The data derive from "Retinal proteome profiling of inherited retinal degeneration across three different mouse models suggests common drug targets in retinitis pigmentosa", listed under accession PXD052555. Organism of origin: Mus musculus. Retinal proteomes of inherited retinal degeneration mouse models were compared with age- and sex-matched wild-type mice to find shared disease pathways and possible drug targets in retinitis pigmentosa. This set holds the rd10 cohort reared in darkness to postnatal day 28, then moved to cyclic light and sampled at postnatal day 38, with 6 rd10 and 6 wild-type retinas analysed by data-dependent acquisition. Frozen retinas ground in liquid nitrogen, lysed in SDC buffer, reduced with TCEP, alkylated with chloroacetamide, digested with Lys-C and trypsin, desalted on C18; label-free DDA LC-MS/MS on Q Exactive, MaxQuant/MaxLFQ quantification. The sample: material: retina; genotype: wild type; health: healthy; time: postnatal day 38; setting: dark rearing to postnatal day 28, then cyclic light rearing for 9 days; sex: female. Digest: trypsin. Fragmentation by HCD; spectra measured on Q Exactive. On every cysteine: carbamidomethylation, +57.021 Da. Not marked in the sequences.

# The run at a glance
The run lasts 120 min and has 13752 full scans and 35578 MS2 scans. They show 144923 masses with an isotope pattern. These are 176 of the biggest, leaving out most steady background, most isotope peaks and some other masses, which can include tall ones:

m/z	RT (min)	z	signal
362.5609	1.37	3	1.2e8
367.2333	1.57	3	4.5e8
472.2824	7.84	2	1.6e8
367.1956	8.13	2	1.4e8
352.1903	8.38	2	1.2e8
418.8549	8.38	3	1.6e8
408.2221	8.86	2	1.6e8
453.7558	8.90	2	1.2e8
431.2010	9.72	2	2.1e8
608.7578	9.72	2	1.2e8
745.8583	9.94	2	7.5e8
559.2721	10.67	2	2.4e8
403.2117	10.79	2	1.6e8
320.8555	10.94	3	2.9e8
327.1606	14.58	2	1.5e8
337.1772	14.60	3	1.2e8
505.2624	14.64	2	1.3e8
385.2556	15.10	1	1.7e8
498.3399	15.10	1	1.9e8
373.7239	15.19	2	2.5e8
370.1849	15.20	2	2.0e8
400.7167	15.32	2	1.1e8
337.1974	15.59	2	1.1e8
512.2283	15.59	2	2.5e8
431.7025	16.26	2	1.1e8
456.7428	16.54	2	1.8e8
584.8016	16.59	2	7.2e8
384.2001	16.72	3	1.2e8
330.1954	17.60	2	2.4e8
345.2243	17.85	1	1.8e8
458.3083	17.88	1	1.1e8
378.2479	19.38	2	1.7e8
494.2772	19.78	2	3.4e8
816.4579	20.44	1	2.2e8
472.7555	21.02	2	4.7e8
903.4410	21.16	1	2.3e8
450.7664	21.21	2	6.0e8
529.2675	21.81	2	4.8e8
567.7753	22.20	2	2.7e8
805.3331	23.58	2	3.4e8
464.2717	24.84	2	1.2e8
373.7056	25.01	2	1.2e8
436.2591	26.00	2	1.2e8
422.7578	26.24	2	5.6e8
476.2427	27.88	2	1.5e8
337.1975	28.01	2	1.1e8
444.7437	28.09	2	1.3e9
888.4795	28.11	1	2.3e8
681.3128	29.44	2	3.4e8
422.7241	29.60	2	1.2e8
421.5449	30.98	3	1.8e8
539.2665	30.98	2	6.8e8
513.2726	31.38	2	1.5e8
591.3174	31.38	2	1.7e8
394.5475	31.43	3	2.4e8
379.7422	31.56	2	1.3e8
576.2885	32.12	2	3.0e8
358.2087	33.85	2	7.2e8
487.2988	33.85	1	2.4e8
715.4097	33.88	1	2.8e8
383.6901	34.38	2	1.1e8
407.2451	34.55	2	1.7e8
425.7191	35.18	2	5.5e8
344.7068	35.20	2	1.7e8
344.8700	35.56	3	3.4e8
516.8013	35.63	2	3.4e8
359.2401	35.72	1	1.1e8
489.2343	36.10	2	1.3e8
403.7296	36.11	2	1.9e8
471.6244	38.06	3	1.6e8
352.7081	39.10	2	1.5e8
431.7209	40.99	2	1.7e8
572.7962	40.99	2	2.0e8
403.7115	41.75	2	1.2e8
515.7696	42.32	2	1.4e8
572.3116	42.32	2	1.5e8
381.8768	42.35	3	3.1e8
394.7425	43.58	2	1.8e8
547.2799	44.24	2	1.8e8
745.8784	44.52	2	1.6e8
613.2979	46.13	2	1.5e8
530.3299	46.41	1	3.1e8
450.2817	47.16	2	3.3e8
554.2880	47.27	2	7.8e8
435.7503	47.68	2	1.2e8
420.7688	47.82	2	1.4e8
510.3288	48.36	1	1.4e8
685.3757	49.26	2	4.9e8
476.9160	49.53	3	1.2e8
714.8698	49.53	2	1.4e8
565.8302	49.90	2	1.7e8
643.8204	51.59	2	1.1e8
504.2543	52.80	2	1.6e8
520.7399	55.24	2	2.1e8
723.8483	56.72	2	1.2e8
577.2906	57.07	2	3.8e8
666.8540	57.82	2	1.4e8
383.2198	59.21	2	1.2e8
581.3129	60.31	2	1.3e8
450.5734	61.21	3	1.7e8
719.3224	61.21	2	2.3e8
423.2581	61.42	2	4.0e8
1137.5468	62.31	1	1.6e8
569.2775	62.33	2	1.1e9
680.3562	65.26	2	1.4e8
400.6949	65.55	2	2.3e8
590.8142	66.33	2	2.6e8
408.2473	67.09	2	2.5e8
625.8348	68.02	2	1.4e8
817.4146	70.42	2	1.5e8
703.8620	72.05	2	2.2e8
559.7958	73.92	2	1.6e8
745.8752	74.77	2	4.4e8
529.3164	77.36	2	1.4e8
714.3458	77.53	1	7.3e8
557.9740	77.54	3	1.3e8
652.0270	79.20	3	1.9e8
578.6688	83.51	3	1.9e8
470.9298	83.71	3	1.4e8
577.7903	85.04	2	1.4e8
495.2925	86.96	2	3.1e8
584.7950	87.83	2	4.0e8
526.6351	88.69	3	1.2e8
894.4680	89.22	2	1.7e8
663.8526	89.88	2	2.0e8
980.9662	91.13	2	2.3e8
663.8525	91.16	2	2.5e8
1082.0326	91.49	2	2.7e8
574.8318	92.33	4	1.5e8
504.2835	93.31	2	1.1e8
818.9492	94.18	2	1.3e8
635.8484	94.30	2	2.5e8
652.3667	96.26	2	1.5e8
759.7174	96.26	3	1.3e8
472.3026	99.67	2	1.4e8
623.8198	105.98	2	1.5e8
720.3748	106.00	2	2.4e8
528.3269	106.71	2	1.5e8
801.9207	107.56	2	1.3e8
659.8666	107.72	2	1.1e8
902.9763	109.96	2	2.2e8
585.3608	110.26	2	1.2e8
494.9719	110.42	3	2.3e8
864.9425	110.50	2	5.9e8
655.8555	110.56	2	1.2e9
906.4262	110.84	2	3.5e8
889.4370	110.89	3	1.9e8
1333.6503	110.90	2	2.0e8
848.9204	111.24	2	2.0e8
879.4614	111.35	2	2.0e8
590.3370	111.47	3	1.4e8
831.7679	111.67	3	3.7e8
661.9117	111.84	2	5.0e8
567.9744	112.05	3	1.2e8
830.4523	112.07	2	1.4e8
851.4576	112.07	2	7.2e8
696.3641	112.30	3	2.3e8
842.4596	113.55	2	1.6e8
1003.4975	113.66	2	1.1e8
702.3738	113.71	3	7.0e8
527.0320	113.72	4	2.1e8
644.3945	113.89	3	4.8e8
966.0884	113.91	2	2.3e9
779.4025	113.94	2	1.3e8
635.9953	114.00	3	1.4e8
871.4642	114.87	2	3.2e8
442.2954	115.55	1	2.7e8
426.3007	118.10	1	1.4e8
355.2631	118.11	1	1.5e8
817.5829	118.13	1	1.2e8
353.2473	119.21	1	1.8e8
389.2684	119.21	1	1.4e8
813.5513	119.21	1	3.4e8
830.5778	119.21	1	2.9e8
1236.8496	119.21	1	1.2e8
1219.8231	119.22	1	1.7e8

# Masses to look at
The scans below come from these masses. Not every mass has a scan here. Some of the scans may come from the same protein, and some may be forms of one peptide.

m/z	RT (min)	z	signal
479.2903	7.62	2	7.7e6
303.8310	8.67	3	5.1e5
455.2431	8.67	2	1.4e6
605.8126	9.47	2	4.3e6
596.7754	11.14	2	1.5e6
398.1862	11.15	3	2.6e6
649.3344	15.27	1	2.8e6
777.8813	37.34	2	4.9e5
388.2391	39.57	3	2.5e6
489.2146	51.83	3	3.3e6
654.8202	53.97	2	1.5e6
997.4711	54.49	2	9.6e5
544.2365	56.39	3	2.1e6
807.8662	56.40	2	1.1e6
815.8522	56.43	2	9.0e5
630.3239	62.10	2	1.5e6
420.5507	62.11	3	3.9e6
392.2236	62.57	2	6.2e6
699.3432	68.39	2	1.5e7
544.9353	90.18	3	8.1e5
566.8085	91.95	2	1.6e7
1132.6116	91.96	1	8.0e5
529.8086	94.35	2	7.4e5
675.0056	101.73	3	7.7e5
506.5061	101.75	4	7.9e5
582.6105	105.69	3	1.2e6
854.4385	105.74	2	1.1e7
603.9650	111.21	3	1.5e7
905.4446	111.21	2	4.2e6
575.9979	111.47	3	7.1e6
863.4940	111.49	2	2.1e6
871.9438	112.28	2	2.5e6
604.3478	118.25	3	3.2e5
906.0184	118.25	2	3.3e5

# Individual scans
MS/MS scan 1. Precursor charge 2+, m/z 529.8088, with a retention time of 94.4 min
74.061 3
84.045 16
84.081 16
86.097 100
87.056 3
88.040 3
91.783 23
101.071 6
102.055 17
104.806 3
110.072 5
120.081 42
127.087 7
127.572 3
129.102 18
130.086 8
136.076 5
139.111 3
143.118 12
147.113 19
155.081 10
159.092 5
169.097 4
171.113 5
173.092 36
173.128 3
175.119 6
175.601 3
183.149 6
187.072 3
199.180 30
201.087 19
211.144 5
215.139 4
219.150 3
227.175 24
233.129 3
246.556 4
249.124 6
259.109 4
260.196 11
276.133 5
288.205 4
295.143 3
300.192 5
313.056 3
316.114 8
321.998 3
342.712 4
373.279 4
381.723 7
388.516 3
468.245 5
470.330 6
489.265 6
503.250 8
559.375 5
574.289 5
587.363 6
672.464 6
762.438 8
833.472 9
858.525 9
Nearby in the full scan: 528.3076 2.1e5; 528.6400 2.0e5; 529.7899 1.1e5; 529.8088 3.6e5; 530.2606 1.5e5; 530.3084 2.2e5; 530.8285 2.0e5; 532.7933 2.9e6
Candidate: AEDAISVLLK (confidence 99%)
Marked peaks: 147.113 -> y1; 260.196 -> y2; 373.279 -> y3; 559.375 -> y5; 672.464 -> y6; 858.525 -> y8; 201.087 -> b2; 316.114 -> b3; 129.102 -> y1-H2O; 130.086 -> y1-NH3; 173.092 -> a2; 300.192 -> internal ISV; 84.045 -> E-H2O immonium; 84.081 -> K-NH3 immonium; 86.097 -> L/I immonium; 88.040 -> D immonium; 102.055 -> E immonium

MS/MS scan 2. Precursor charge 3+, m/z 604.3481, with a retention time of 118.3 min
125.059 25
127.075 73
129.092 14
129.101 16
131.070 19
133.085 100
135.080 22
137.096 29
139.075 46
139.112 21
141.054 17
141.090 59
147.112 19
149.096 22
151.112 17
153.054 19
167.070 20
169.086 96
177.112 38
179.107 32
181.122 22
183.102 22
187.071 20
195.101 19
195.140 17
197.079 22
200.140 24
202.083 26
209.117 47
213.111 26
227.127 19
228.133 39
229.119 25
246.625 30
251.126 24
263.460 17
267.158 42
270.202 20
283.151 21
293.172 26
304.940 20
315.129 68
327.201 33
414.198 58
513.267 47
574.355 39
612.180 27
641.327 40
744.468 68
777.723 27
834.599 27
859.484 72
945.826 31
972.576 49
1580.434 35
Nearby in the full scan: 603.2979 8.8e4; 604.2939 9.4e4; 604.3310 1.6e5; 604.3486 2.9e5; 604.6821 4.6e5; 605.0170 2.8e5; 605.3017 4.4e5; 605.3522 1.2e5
Candidate: DAQVVQVVLDGLSNILK (confidence 99%)
Marked peaks: 147.112 -> y1; 574.355 -> y5; 744.468 -> y7; 859.484 -> y8; 972.576 -> y9; 187.071 -> b2; 315.129 -> b3; 414.198 -> b4; 513.267 -> b5; 641.327 -> b6; 129.101 -> y1-H2O; 327.201 -> internal QVV

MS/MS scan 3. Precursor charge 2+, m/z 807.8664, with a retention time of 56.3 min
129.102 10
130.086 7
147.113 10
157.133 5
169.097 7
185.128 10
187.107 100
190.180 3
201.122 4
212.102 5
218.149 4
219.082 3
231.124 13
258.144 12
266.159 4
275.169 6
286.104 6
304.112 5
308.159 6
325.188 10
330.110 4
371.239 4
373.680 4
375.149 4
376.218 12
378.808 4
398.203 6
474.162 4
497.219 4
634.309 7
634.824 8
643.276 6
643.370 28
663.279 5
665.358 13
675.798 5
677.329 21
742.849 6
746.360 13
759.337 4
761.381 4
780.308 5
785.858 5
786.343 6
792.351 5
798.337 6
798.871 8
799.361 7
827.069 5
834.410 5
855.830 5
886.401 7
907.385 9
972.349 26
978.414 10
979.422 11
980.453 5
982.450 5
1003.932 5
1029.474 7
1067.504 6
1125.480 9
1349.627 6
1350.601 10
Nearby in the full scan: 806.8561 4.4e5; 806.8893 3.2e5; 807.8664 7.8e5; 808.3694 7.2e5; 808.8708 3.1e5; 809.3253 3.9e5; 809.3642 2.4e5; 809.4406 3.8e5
Candidate: MSESLDTADPAVTGAK + a sodium ion in place of a proton (+21.982 Da) (site open) (confidence 90%)
Marked peaks: 147.113 -> y1; 218.149 -> y2; 275.169 -> y3; 376.218 -> y4; 643.370 -> y7; 1067.504 -> y11; 634.309 -> y13++; 219.082 -> b2; 663.279 -> b6; 972.349 -> b9; 129.102 -> y1-H2O; 130.086 -> y1-NH3; 201.122 -> y2-NH3; 258.144 -> y3-NH3; 834.410 -> y9-NH3; 330.110 -> b3-H2O; 798.871 -> prec-H2O++; 799.361 -> prec-NH3++; 286.104 -> internal SES-H2O; 304.112 -> internal SES

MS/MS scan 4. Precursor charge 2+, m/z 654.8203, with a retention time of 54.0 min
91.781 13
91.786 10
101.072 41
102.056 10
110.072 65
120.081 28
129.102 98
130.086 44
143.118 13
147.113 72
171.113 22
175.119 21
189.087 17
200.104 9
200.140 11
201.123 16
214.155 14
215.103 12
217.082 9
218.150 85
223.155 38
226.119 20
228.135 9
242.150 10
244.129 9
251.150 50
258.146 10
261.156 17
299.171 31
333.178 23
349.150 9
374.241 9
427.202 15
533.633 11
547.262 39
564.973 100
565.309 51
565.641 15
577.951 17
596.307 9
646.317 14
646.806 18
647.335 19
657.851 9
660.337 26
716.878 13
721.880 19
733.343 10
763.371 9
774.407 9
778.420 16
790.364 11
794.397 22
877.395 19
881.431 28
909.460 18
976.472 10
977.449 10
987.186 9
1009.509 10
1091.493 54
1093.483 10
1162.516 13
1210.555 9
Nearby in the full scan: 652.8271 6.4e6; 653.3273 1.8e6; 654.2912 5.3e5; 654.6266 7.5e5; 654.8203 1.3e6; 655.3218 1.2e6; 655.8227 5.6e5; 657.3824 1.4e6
Candidate: RFQDWGSVDAK (confidence 99%)
Marked peaks: 147.113 -> y1; 218.150 -> y2; 333.178 -> y3; 547.262 -> b4; 733.343 -> b5; 790.364 -> b6; 877.395 -> b7; 976.472 -> b8; 1091.493 -> b9; 129.102 -> y1-H2O; 130.086 -> y1-NH3; 200.140 -> y2-H2O; 201.123 -> y2-NH3; 226.119 -> internal GSV-H2O; 244.129 -> internal GSV; 101.072 -> Q immonium; 120.081 -> F immonium

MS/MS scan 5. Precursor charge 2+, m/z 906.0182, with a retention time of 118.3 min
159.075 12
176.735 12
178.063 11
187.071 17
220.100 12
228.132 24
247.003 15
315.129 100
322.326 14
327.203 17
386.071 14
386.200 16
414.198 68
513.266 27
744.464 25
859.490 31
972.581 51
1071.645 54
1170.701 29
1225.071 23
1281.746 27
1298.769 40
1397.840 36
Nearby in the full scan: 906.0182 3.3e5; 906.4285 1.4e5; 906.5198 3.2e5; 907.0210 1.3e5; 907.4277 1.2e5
Same neutral mass as scan 2, at another charge and at about the same time. Recurring here: scan 2's b2, b3, b4, b5, y7, y8 and y9.
Candidate: DAQVVQVVLDGLSNILK (confidence 99%)
Marked peaks: 744.464 -> y7; 859.490 -> y8; 972.581 -> y9; 1071.645 -> y10; 1170.701 -> y11; 1298.769 -> y12; 1397.840 -> y13; 187.071 -> b2; 315.129 -> b3; 414.198 -> b4; 513.266 -> b5; 1281.746 -> y12-NH3; 159.075 -> a2; 386.200 -> a4; 327.203 -> internal QVV

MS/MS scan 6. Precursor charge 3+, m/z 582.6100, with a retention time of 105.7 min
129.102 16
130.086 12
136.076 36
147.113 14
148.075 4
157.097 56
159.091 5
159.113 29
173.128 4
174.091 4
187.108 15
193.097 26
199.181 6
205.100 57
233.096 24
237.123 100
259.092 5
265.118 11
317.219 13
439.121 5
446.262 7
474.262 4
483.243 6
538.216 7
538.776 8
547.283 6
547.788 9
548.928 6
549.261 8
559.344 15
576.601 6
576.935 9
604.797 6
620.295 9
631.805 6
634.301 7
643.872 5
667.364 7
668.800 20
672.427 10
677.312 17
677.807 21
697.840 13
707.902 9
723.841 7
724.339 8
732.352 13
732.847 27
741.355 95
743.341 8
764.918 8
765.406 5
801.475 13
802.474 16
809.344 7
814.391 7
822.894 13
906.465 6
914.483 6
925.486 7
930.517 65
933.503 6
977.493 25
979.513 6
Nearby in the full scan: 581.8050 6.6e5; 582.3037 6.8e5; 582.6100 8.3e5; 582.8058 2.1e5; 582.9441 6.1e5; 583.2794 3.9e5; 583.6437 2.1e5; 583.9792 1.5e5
Candidate: unassigned

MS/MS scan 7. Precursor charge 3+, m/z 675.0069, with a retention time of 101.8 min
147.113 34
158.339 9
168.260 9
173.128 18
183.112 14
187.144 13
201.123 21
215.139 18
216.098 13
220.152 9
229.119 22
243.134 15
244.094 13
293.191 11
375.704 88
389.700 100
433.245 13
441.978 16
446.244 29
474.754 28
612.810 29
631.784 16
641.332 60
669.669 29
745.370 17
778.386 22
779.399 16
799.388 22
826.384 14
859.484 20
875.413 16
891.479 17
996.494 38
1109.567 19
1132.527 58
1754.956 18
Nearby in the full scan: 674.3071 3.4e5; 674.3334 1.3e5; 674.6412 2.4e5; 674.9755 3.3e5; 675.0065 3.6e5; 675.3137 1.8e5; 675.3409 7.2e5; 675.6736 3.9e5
Candidate: GRQLADHLGFEFFEASAK (confidence 90%)
Marked peaks: 147.113 -> y1; 799.388 -> y7; 1132.527 -> y10; 641.332 -> b6; 778.386 -> b7; 389.700 -> b7++; 891.479 -> b8; 446.244 -> b8++; 474.754 -> b9++; 612.810 -> b11++; 201.123 -> y2-NH3

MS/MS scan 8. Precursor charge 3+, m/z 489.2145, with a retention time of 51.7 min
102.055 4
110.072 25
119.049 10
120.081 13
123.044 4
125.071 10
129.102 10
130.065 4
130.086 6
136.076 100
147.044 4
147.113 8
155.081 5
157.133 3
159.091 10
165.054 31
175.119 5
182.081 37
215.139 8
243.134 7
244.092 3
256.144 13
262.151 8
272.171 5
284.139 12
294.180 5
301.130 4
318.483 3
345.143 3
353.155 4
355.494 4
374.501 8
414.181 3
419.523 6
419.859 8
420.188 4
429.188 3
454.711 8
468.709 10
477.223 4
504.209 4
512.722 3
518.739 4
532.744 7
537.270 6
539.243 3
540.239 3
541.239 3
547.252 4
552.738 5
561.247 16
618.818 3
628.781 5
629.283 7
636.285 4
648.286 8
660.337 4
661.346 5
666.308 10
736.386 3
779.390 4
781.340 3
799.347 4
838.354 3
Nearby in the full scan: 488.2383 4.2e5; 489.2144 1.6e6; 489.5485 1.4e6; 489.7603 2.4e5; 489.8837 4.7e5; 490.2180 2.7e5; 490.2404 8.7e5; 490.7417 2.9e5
Candidate: no confident match

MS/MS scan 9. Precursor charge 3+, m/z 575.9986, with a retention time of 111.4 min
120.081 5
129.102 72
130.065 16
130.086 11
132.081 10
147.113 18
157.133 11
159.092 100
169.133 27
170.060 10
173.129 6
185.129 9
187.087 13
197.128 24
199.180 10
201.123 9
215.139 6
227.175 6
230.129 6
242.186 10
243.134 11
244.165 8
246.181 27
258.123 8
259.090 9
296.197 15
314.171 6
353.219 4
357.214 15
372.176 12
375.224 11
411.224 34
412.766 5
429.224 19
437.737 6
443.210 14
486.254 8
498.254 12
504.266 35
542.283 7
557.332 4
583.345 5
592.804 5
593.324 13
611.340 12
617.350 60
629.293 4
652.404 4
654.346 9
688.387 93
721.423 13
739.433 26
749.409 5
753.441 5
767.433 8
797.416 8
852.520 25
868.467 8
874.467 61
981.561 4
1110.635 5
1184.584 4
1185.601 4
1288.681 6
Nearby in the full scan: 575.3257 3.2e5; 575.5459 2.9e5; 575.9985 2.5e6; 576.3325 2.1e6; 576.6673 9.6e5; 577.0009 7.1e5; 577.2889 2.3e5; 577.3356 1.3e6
Candidate: IKPVVDSLWALEEVK (confidence 99%)
Marked peaks: 147.113 -> y1; 246.181 -> y2; 375.224 -> y3; 504.266 -> y4; 617.350 -> y5; 688.387 -> y6; 874.467 -> y7; 437.737 -> y7++; 1288.681 -> y11; 242.186 -> b2; 652.404 -> b6; 739.433 -> b7; 852.520 -> b8; 129.102 -> y1-H2O; 130.086 -> y1-NH3; 357.214 -> y3-H2O; 486.254 -> y4-H2O; 429.224 -> y7-NH3++; 721.423 -> b7-H2O; 157.133 -> internal AL-CO; 169.133 -> internal PV-CO; 173.129 -> internal SL-CO; 185.129 -> internal AL; 197.128 -> internal PV; 201.123 -> internal SL; 215.139 -> internal LE-CO; 230.129 -> internal WA-CO; 243.134 -> internal LE; 258.123 -> internal WA; 259.090 -> internal EE; 296.197 -> internal PVV; 314.171 -> internal VVD; 372.176 -> internal LEE; 411.224 -> internal PVVD; 443.210 -> internal ALEE; 498.254 -> internal PVVDS; 611.340 -> internal PVVDSL; 159.092 -> W immonium

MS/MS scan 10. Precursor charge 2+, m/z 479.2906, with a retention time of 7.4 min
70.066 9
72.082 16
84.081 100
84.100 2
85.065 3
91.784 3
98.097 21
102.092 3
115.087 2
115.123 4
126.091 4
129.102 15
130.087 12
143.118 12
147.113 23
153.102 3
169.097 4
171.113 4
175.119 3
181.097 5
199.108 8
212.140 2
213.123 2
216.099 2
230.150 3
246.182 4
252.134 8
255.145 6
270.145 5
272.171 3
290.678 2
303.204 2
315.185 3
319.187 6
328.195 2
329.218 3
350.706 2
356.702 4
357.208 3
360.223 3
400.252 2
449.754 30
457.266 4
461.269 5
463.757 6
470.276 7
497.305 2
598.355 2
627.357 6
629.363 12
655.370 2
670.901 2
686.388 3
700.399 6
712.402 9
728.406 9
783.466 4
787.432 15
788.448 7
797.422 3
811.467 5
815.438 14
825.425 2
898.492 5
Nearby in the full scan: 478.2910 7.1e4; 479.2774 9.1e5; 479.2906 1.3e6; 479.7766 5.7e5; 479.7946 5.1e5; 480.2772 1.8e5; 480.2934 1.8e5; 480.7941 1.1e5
Candidate: unidentified

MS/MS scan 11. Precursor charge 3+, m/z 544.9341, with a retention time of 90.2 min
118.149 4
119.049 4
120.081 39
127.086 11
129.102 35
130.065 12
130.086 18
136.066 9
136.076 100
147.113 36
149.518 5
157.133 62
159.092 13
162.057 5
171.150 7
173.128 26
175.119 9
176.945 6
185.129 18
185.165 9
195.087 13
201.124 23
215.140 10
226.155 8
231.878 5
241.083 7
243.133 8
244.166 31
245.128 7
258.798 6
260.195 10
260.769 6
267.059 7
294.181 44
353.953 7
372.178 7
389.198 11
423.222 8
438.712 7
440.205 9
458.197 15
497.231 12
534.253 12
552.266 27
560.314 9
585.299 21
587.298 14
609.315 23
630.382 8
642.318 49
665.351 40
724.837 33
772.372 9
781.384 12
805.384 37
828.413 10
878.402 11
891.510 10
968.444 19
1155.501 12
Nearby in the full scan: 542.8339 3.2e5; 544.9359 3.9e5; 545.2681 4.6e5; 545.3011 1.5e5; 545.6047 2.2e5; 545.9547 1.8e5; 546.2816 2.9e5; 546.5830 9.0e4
Candidate: AIDRADYYLEEFK (confidence 99%)
Marked peaks: 147.113 -> y1; 294.181 -> y2; 423.222 -> y3; 552.266 -> y4; 665.351 -> y5; 828.413 -> y6; 724.837 -> y11++; 781.384 -> y12++; 185.129 -> b2; 642.318 -> b6; 805.384 -> b7; 968.444 -> b8; 129.102 -> y1-H2O; 130.086 -> y1-NH3; 534.253 -> y4-H2O; 772.372 -> y12-H2O++; 157.133 -> a2; 215.140 -> internal LE-CO; 243.133 -> internal LE; 372.178 -> internal LEE; 458.197 -> internal DRAD; 120.081 -> F immonium; 136.076 -> Y immonium

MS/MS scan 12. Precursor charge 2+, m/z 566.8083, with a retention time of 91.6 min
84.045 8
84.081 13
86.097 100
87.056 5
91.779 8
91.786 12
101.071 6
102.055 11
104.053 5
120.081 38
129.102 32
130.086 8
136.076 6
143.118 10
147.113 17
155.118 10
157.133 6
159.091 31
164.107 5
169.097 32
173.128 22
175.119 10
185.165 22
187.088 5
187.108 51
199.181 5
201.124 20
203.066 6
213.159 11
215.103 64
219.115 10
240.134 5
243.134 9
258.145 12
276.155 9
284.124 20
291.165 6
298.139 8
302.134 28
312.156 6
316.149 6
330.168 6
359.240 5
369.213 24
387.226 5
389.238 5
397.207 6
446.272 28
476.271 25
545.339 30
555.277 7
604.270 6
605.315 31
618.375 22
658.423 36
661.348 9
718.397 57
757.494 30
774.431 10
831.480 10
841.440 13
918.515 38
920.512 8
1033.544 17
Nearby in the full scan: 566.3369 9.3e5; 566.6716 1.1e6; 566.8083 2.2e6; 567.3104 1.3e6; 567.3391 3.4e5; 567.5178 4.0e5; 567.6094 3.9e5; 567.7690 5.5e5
Candidate: VDSLLESLEK (confidence 99%)
Marked peaks: 147.113 -> y1; 276.155 -> y2; 389.238 -> y3; 476.271 -> y4; 605.315 -> y5; 718.397 -> y6; 831.480 -> y7; 918.515 -> y8; 1033.544 -> y9; 215.103 -> b2; 302.134 -> b3; 129.102 -> y1-H2O; 130.086 -> y1-NH3; 258.145 -> y2-H2O; 284.124 -> b3-H2O; 397.207 -> b4-H2O; 187.108 -> a2; 173.128 -> internal SL-CO; 201.124 -> internal SL; 203.066 -> internal DS; 243.134 -> internal LE; 298.139 -> internal DSL-H2O; 312.156 -> internal LES-H2O; 316.149 -> internal DSL; 330.168 -> internal LES; 84.045 -> E-H2O immonium; 84.081 -> K-NH3 immonium; 86.097 -> L/I immonium; 102.055 -> E immonium

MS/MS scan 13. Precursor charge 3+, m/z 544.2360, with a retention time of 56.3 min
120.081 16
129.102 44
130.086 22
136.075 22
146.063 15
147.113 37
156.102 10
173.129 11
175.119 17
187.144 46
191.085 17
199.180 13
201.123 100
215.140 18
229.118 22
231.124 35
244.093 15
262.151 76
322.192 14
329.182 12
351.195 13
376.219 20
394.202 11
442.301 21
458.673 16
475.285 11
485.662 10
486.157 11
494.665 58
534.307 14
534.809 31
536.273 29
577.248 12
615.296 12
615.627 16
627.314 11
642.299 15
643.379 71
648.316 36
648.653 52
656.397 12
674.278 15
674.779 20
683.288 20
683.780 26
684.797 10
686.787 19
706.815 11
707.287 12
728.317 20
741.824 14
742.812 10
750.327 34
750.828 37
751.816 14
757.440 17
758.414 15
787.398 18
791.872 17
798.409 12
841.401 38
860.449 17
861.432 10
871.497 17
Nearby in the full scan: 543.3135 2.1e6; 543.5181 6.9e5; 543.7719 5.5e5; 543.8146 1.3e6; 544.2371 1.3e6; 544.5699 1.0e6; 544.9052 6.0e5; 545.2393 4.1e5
Relative to scan 3, the neutral mass is about 15.97 Da heavier. Shared peaks include that scan's y1, y4 and y7. Shifted by that mass, divided by the ion's charge: that scan's y13++ to 642.299.
Candidate: MSESLDTADPAVTGAK + a calcium ion in place of two protons (+37.947 Da) (site open) (confidence 90%)
Marked peaks: 147.113 -> y1; 376.219 -> y4; 475.285 -> y5; 643.379 -> y7; 322.192 -> y7++; 758.414 -> y8; 642.299 -> y13++; 706.815 -> y14++; 750.327 -> y15++; 129.102 -> y1-H2O; 130.086 -> y1-NH3; 201.123 -> y2-NH3; 741.824 -> y15-NH3++; 191.085 -> a2; 329.182 -> internal AVTG; 750.828 -> y15++ isotope

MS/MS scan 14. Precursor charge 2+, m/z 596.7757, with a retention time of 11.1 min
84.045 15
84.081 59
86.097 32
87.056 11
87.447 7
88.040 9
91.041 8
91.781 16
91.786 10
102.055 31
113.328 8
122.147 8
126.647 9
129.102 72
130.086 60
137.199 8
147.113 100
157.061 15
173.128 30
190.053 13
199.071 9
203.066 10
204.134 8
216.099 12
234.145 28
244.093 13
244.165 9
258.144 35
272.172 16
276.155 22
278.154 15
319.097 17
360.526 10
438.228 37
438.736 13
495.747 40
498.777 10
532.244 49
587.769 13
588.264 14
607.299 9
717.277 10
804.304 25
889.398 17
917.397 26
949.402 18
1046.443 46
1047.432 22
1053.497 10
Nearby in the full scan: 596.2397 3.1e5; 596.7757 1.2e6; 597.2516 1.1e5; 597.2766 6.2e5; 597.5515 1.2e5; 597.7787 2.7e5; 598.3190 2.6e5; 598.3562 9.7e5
Candidate: SDDNRESLEK (confidence 99%)
Marked peaks: 147.113 -> y1; 276.155 -> y2; 438.228 -> y7++; 495.747 -> y8++; 203.066 -> b2; 717.277 -> b6; 804.304 -> b7; 917.397 -> b8; 1046.443 -> b9; 129.102 -> y1-H2O; 130.086 -> y1-NH3; 258.144 -> y2-H2O; 889.398 -> a8; 587.769 -> prec-H2O++; 588.264 -> prec-NH3++; 84.045 -> E-H2O immonium; 84.081 -> K-NH3 immonium; 86.097 -> L/I immonium; 87.056 -> N immonium; 88.040 -> D immonium; 102.055 -> E immonium

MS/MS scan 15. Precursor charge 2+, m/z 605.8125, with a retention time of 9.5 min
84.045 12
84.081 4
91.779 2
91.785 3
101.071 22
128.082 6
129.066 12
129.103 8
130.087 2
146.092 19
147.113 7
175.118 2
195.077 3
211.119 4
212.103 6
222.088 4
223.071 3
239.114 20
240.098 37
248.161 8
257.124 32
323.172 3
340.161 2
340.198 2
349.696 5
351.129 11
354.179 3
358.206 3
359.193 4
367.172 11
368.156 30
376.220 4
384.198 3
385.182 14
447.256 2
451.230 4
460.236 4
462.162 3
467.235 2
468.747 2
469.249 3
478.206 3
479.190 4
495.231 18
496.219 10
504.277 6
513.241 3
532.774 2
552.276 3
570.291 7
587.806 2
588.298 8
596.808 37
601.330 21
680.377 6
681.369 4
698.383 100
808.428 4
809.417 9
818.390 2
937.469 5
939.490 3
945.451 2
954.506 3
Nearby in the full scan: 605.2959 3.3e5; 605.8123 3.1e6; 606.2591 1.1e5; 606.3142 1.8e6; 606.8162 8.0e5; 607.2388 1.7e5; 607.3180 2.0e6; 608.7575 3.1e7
Candidate: QQQQPPGAQTK (confidence 99%)
Marked peaks: 147.113 -> y1; 248.161 -> y2; 376.220 -> y3; 447.256 -> y4; 504.277 -> y5; 601.330 -> y6; 698.383 -> y7; 349.696 -> y7++; 954.506 -> y9; 257.124 -> b2; 385.182 -> b3; 513.241 -> b4; 129.103 -> y1-H2O; 130.087 -> y1-NH3; 358.206 -> y3-H2O; 359.193 -> y3-NH3; 680.377 -> y7-H2O; 808.428 -> y8-H2O; 809.417 -> y8-NH3; 937.469 -> y9-NH3; 468.747 -> y9-H2O++; 532.774 -> y10-H2O++; 239.114 -> b2-H2O; 240.098 -> b2-NH3; 367.172 -> b3-H2O; 368.156 -> b3-NH3; 495.231 -> b4-H2O; 496.219 -> b4-NH3; 945.451 -> b9-H2O; 101.071 -> a1; 596.808 -> prec-H2O++; 129.066 -> internal GA; 323.172 -> internal QPP; 354.179 -> internal QQP; 451.230 -> internal QQPP; 552.276 -> internal PPGAQT; 84.045 -> Q-NH3 immonium; 84.081 -> K-NH3 immonium

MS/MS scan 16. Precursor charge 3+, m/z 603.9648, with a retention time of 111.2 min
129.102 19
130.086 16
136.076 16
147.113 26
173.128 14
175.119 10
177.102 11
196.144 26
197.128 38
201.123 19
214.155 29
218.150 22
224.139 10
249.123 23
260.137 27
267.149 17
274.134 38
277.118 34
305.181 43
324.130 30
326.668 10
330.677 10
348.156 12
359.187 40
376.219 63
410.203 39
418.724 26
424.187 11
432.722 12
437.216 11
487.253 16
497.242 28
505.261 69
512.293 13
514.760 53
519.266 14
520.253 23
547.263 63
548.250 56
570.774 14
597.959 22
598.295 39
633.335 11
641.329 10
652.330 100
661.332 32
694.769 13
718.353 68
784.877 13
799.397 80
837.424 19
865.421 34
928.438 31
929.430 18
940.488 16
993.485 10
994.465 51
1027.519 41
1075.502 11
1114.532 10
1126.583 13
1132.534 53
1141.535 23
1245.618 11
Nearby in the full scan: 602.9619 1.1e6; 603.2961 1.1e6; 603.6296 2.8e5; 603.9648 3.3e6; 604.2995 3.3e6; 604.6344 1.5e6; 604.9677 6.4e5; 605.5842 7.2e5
Against scan 7, the neutral mass is about 213.13 Da lighter. The peaks in common include that scan's y1, y7 and y10.
Candidate: QLADHLGFEFFEASAK (confidence 99%)
Marked peaks: 147.113 -> y1; 218.150 -> y2; 305.181 -> y3; 376.219 -> y4; 505.261 -> y5; 652.330 -> y6; 326.668 -> y6++; 799.397 -> y7; 928.438 -> y8; 1075.502 -> y9; 1132.534 -> y10; 1245.618 -> y11; 784.877 -> y14++; 129.102 -> y1-H2O; 130.086 -> y1-NH3; 201.123 -> y2-NH3; 487.253 -> y5-H2O; 224.139 -> b2-H2O; 410.203 -> b4-H2O; 547.263 -> b5-H2O; 548.250 -> b5-NH3; 274.134 -> b5-H2O++; 661.332 -> b6-NH3; 330.677 -> b6-H2O++; 718.353 -> b7-NH3; 865.421 -> b8-NH3; 432.722 -> b8-H2O++; 993.485 -> b9-H2O; 994.465 -> b9-NH3; 497.242 -> b9-H2O++; 1141.535 -> b10-NH3; 570.774 -> b10-H2O++; 214.155 -> a2; 597.959 -> prec-H2O+++; 598.295 -> prec-NH3+++; 249.123 -> internal FE-CO; 277.118 -> internal FE; 324.130 -> internal ADH; 348.156 -> internal FEA; 424.187 -> internal FEF; 437.216 -> internal LADH

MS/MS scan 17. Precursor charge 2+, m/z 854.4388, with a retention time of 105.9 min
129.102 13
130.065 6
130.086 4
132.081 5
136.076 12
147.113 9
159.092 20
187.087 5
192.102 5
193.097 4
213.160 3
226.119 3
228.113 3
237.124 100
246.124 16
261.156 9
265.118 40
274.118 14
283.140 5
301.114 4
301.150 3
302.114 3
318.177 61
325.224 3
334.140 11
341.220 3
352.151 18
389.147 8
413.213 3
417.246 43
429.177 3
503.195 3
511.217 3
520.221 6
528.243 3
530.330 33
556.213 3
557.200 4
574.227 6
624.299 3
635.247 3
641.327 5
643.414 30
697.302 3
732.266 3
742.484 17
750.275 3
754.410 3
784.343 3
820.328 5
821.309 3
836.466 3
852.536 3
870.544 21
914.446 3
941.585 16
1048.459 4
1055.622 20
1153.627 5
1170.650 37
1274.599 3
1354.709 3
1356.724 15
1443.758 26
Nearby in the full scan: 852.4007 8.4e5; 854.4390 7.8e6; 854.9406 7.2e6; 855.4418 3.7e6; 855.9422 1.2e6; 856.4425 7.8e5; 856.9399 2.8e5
Candidate: TYSWDNAQVLLVGNK (confidence 70%); alternatively TYSWDNAQVILVGNK (confidence 30%)
Marked peaks (best match): 147.113 -> y1; 261.156 -> y2; 318.177 -> y3; 417.246 -> y4; 530.330 -> y5; 643.414 -> y6; 742.484 -> y7; 870.544 -> y8; 941.585 -> y9; 1055.622 -> y10; 1170.650 -> y11; 1356.724 -> y12; 1443.758 -> y13; 265.118 -> b2; 352.151 -> b3; 129.102 -> y1-H2O; 130.086 -> y1-NH3; 301.150 -> y3-NH3; 1153.627 -> y11-NH3; 334.140 -> b3-H2O; 520.221 -> b4-H2O; 635.247 -> b5-H2O; 750.275 -> b6-NH3; 820.328 -> b7-H2O; 821.309 -> b7-NH3; 1274.599 -> b11-NH3; 237.124 -> a2; 213.160 -> internal VL; 246.124 -> internal SW-CO; 274.118 -> internal SW; 301.114 -> internal DNA; 302.114 -> internal WD; 341.220 -> internal QVL; 389.147 -> internal SWD; 413.213 -> internal NAQV; 136.076 -> Y immonium; 159.092 -> W immonium

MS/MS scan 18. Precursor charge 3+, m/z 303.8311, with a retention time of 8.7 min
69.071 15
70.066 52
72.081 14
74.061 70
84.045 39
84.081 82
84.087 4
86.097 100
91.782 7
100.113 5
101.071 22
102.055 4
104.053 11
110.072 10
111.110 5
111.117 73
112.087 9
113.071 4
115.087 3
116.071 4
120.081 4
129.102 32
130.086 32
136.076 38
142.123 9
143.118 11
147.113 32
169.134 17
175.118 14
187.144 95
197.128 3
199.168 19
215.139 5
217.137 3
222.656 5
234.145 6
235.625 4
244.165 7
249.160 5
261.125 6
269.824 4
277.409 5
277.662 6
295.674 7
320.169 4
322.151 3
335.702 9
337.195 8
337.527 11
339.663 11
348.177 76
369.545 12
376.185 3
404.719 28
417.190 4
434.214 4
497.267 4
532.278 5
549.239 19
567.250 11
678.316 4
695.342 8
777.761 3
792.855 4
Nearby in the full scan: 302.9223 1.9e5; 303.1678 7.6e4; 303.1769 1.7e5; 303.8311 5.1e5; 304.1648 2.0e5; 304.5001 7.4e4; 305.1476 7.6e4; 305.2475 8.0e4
Candidate: TIYRNDK (confidence 99%)
Marked peaks: 147.113 -> y1; 74.061 -> y1++; 376.185 -> y3; 532.278 -> y4; 695.342 -> y5; 348.177 -> y5++; 404.719 -> y6++; 215.139 -> b2; 129.102 -> y1-H2O; 130.086 -> y1-NH3; 678.316 -> y5-NH3; 339.663 -> y5-NH3++; 197.128 -> b2-H2O; 187.144 -> a2; 320.169 -> internal YR; 434.214 -> internal YRN; 549.239 -> internal YRND; 84.081 -> K-NH3 immonium; 86.097 -> L/I immonium; 112.087 -> R-NH3 immonium; 136.076 -> Y immonium

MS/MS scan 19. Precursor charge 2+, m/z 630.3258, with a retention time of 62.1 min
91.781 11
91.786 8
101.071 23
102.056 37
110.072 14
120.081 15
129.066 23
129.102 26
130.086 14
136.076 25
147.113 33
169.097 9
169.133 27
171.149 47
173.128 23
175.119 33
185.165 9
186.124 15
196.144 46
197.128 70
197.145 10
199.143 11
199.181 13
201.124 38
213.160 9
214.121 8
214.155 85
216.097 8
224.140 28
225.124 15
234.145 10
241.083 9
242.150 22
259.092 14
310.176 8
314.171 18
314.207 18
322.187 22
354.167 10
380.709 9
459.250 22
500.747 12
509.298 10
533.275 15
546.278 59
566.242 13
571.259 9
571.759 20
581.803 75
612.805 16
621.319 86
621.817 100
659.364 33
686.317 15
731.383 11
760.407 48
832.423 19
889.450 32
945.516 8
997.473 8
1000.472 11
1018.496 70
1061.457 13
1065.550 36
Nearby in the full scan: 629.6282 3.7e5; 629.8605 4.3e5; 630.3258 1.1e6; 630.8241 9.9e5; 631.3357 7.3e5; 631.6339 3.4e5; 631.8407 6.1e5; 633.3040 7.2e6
Candidate: QIEETLSHFR (confidence 99%)
Marked peaks: 175.119 -> y1; 322.187 -> y2; 459.250 -> y3; 546.278 -> y4; 659.364 -> y5; 760.407 -> y6; 380.709 -> y6++; 889.450 -> y7; 1018.496 -> y8; 242.150 -> b2; 500.747 -> y8-H2O++; 224.140 -> b2-H2O; 225.124 -> b2-NH3; 354.167 -> b3-NH3; 101.071 -> a1; 214.155 -> a2; 621.319 -> prec-H2O++; 173.128 -> internal LS-CO; 201.124 -> internal LS; 241.083 -> internal EE-H2O; 259.092 -> internal EE; 102.056 -> E immonium; 110.072 -> H immonium; 120.081 -> F immonium; 621.817 -> prec-H2O++ isotope

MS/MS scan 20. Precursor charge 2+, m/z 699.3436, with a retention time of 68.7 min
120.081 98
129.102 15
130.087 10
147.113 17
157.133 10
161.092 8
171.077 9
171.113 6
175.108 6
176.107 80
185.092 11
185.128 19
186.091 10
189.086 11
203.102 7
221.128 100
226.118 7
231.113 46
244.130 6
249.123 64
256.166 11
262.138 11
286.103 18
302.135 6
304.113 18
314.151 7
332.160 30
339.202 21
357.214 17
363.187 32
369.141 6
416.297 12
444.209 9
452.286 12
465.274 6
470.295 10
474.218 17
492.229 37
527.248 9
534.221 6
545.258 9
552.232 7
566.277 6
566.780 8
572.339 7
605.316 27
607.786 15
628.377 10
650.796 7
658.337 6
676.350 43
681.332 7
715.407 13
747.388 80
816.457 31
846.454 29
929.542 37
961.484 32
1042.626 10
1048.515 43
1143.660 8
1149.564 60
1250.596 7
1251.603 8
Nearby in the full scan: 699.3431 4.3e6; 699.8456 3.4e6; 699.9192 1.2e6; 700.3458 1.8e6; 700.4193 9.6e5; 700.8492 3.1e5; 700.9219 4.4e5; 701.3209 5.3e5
Candidate: FTTSDVAAIETDK (confidence 99%)
Marked peaks: 147.113 -> y1; 262.138 -> y2; 363.187 -> y3; 492.229 -> y4; 605.316 -> y5; 676.350 -> y6; 747.388 -> y7; 846.454 -> y8; 961.484 -> y9; 1048.515 -> y10; 1149.564 -> y11; 249.123 -> b2; 552.232 -> b5; 129.102 -> y1-H2O; 130.087 -> y1-NH3; 244.130 -> y2-H2O; 474.218 -> y4-H2O; 658.337 -> y6-H2O; 566.277 -> y11-H2O++; 231.113 -> b2-H2O; 332.160 -> b3-H2O; 534.221 -> b5-H2O; 221.128 -> a2; 161.092 -> internal TS-CO; 171.077 -> internal TS-H2O; 171.113 -> internal VA; 175.108 -> internal TT-CO; 185.092 -> internal TT-H2O; 189.086 -> internal TS; 203.102 -> internal TT; 286.103 -> internal TSD-H2O; 302.135 -> internal SDV; 304.113 -> internal TSD; 120.081 -> F immonium; 566.780 -> y11-H2O++ isotope
Likely also present: IAATILTSPDLRK/2 at m/z 699.92, with 185.128 -> b2; 256.166 -> b3; 357.214 -> b4; 416.297 -> y3; 470.295 -> b5; 628.377 -> y5; 715.407 -> y6; 816.457 -> y7; 929.542 -> y8; 1042.626 -> y9

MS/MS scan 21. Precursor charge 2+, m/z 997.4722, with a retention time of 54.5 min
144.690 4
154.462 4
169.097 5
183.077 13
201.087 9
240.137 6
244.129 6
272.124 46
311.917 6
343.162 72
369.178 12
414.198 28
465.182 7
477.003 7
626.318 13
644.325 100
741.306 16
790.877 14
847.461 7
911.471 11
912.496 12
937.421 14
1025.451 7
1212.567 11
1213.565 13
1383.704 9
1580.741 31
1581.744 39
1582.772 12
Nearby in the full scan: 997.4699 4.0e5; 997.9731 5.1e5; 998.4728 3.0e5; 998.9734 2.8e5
Candidate: [+42.0106]-SAAAAPAAEGEDAPVPPSSEK (confidence 90%)
Marked peaks: 644.325 -> y6; 911.471 -> y9; 1212.567 -> y12; 1580.741 -> y16; 790.877 -> y16++; 201.087 -> b2; 272.124 -> b3; 343.162 -> b4; 414.198 -> b5; 626.318 -> y6-H2O; 183.077 -> b2-H2O; 244.129 -> a3; 169.097 -> internal AP; 369.178 -> internal PAAE; 1213.565 -> y12 isotope; 1581.744 -> y16 isotope

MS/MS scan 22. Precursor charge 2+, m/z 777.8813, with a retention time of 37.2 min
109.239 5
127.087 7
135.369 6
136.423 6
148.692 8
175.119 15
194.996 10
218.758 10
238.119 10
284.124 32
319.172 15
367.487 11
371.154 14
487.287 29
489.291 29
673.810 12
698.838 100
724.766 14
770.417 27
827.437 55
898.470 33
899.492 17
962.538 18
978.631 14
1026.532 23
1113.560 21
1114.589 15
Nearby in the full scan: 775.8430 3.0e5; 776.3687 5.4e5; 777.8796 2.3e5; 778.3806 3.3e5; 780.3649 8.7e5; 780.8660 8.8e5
Candidate: GTPGESGAAGPSGPIGSR (confidence 90%)
Marked peaks: 175.119 -> y1; 319.172 -> y3; 770.417 -> y8; 827.437 -> y9; 898.470 -> y10; 1026.532 -> y12; 1113.560 -> y13; 698.838 -> y16++; 238.119 -> b3-H2O; 284.124 -> internal PGE; 371.154 -> internal PGES

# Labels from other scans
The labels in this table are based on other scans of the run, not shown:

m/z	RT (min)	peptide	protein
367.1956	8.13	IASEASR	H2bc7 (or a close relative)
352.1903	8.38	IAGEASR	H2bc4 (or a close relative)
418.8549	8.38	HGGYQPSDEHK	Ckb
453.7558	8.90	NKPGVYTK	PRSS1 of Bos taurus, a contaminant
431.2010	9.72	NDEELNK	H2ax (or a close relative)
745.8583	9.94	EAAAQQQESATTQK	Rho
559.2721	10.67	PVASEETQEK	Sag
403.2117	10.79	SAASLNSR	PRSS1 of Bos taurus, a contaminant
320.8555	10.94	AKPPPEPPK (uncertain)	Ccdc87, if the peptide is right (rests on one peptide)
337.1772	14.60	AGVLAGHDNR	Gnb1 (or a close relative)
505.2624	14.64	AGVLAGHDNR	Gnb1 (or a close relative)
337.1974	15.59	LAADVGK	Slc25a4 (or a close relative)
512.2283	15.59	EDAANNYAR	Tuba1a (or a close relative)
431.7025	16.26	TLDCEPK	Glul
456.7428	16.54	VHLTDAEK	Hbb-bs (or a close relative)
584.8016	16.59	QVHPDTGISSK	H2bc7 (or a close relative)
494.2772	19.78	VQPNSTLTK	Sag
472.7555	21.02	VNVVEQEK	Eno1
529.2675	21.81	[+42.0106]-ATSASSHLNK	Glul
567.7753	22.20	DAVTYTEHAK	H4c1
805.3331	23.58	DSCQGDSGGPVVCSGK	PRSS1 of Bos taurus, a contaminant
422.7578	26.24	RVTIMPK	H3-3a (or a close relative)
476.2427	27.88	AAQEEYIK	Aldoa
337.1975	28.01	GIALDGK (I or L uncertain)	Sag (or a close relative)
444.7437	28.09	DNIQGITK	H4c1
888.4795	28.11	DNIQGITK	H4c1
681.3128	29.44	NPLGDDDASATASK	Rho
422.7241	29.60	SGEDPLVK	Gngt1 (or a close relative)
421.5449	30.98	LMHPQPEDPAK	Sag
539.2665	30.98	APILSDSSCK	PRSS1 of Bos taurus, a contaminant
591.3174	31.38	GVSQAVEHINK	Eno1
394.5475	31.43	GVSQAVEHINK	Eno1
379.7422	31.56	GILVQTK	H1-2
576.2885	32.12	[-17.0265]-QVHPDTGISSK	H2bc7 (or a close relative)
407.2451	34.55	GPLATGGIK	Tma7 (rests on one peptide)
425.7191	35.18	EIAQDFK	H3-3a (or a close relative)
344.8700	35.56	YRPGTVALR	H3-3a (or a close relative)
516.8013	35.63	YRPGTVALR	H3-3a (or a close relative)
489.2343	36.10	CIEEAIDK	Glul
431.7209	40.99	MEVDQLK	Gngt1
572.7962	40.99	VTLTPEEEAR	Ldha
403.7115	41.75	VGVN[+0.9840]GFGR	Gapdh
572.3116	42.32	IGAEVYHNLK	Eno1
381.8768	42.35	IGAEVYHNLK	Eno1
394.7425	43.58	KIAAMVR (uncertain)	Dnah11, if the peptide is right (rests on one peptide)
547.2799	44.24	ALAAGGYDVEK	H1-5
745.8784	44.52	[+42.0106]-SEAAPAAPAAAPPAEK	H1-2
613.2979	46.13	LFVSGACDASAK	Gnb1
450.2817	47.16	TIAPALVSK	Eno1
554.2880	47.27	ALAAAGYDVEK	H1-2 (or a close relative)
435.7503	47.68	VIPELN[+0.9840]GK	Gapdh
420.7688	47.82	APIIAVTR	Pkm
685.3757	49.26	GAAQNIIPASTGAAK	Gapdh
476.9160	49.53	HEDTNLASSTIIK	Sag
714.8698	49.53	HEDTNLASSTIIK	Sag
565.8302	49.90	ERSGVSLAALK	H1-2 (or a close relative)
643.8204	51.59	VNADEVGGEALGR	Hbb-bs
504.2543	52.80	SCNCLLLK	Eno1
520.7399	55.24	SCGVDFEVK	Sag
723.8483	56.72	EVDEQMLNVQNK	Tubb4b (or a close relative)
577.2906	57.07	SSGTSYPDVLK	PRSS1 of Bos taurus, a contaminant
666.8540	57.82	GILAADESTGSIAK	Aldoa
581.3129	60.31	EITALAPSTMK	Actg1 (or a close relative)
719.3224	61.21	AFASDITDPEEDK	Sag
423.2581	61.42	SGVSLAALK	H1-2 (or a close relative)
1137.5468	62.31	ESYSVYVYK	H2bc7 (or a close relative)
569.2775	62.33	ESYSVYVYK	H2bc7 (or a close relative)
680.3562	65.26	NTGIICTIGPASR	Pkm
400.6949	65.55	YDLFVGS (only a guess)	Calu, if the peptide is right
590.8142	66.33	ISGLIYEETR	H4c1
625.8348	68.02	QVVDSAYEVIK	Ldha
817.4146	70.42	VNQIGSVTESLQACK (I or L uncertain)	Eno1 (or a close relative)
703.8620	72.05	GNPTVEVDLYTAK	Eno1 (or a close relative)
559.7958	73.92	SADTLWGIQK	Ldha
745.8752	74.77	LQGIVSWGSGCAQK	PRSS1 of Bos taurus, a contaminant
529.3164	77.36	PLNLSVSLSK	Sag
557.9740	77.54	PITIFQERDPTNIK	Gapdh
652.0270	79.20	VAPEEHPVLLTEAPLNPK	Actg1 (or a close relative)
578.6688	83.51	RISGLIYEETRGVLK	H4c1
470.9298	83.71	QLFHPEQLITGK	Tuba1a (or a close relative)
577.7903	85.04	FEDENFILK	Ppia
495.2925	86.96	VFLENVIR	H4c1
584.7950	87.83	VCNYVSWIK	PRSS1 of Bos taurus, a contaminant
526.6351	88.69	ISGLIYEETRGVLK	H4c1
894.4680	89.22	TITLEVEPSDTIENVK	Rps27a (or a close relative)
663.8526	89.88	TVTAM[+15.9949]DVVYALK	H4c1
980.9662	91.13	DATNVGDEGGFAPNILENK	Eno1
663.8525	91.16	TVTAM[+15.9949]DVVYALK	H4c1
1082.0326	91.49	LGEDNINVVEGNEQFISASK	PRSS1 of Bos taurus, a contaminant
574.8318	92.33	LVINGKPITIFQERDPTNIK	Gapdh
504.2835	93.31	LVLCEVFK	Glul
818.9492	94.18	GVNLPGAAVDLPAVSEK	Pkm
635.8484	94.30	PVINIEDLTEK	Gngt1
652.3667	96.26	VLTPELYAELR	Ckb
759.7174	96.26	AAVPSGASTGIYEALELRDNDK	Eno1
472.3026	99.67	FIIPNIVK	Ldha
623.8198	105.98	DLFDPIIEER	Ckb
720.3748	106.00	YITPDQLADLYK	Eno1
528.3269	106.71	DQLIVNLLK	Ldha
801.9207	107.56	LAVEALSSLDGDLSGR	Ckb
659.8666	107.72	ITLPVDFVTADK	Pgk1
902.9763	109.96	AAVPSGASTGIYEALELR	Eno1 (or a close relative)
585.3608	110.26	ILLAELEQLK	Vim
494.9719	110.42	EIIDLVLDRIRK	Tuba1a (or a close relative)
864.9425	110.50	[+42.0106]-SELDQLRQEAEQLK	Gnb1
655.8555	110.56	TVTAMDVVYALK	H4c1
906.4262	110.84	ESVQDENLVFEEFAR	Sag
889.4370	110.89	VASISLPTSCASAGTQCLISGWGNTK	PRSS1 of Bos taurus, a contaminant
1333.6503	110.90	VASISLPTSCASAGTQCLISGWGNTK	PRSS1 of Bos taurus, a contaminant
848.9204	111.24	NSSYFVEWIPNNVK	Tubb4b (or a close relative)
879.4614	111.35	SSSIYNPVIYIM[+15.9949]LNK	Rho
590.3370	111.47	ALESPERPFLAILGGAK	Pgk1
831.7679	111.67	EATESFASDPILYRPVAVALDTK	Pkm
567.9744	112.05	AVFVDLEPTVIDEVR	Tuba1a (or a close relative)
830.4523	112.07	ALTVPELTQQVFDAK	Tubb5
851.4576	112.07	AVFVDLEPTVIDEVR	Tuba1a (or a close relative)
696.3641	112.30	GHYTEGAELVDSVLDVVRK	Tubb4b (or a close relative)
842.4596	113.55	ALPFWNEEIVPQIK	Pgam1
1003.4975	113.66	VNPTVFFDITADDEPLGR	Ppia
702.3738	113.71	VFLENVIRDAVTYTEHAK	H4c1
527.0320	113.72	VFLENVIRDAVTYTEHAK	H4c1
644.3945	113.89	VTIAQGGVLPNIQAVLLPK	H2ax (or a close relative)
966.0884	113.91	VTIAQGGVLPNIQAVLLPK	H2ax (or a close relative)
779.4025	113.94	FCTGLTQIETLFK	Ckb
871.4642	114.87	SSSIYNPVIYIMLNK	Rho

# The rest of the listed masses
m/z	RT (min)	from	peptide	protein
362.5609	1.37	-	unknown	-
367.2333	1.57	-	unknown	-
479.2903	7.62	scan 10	unknown	-
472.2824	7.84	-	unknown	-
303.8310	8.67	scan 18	TIYRNDK	Rab3a
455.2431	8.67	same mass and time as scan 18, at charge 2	TIYRNDK	Rab3a
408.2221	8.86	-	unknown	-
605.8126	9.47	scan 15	QQQQPPGAQTK	Crx
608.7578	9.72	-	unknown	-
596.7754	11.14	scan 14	SDDNRESLEK	Cmpk1
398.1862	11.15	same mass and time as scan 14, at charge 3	SDDNRESLEK	Cmpk1
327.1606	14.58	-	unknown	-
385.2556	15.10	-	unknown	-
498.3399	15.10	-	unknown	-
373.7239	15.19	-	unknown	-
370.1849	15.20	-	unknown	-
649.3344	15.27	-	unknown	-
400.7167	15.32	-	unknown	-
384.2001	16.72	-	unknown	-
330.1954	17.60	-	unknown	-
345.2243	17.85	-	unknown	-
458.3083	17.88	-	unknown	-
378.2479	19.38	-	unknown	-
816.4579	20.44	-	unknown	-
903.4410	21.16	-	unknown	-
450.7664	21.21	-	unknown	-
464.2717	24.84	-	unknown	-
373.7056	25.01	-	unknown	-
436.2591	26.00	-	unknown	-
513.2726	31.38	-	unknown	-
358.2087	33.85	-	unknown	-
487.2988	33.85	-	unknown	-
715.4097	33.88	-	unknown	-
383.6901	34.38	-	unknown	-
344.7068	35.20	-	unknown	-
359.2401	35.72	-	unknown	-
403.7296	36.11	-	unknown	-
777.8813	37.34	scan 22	GTPGESGAAGPSGPIGSR	Col1a2
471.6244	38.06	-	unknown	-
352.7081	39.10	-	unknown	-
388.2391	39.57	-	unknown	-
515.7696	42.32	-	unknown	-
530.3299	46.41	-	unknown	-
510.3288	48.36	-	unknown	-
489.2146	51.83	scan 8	unknown	-
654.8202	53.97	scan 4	RFQDWGSVDAK	Crygc
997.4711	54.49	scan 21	[+42.0106]-SAAAAPAAEGEDAPVPPSSEK	Dek
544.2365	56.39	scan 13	MSESLDTADPAVTGAK with a calcium ion in place of two protons (+37.947 Da) (unlocalised)	Rab3a
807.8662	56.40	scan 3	MSESLDTADPAVTGAK + a sodium ion in place of a proton (+21.982 Da) (site open)	Rab3a
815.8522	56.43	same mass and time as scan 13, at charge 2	MSESLDTADPAVTGAK plus a calcium ion in place of two protons (+37.947 Da), site not determined	Rab3a
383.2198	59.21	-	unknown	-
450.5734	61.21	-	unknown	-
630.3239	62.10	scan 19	QIEETLSHFR	Hk1
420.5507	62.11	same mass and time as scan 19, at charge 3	QIEETLSHFR	Hk1
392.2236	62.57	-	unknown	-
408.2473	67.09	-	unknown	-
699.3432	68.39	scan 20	FTTSDVAAIETDK	Hk1
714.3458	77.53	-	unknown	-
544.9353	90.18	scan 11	AIDRADYYLEEFK	Pcmtd2
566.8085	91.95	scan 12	VDSLLESLEK	Hnrnpc
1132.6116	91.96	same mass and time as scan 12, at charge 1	VDSLLESLEK	Hnrnpc
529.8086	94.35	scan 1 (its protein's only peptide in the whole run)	AEDAISVLLK	Hook3 (rests on one peptide)
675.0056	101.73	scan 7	GRQLADHLGFEFFEASAK	Rab3a
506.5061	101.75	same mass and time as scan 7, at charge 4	GRQLADHLGFEFFEASAK	Rab3a
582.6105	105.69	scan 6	unknown	-
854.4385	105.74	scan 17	TYSWDNAQVLLVGNK (I or L uncertain)	Rab3a (or a close relative)
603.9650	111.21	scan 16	QLADHLGFEFFEASAK	Rab3a
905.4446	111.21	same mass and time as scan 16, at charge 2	QLADHLGFEFFEASAK	Rab3a
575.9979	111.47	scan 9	IKPVVDSLWALEEVK	Vat1l
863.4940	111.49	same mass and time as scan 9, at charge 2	IKPVVDSLWALEEVK	Vat1l
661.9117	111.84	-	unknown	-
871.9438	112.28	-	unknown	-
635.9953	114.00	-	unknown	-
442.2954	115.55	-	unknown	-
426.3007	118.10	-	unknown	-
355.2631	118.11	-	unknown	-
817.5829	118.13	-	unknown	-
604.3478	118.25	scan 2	DAQVVQVVLDGLSNILK	Kpna4
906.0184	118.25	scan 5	DAQVVQVVLDGLSNILK	Kpna4
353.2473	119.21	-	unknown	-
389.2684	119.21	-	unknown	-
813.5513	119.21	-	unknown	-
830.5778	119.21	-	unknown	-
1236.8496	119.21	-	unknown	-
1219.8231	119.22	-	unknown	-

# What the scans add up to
- Scans 3, 7, 13, 16, 17 and 18: 5 peptides of Ras-related protein Rab-3A (Rab3a, P63011). These scans cover residues 63-69, 122-136, 150-167 and 187-202 of its 220 residues. 1 of the peptides could also come from a close relative.
- Scans 19 and 20: 2 peptides of Hexokinase-1 (Hk1, P17710). These scans cover residues 390-402 and 525-534 of its 974 residues.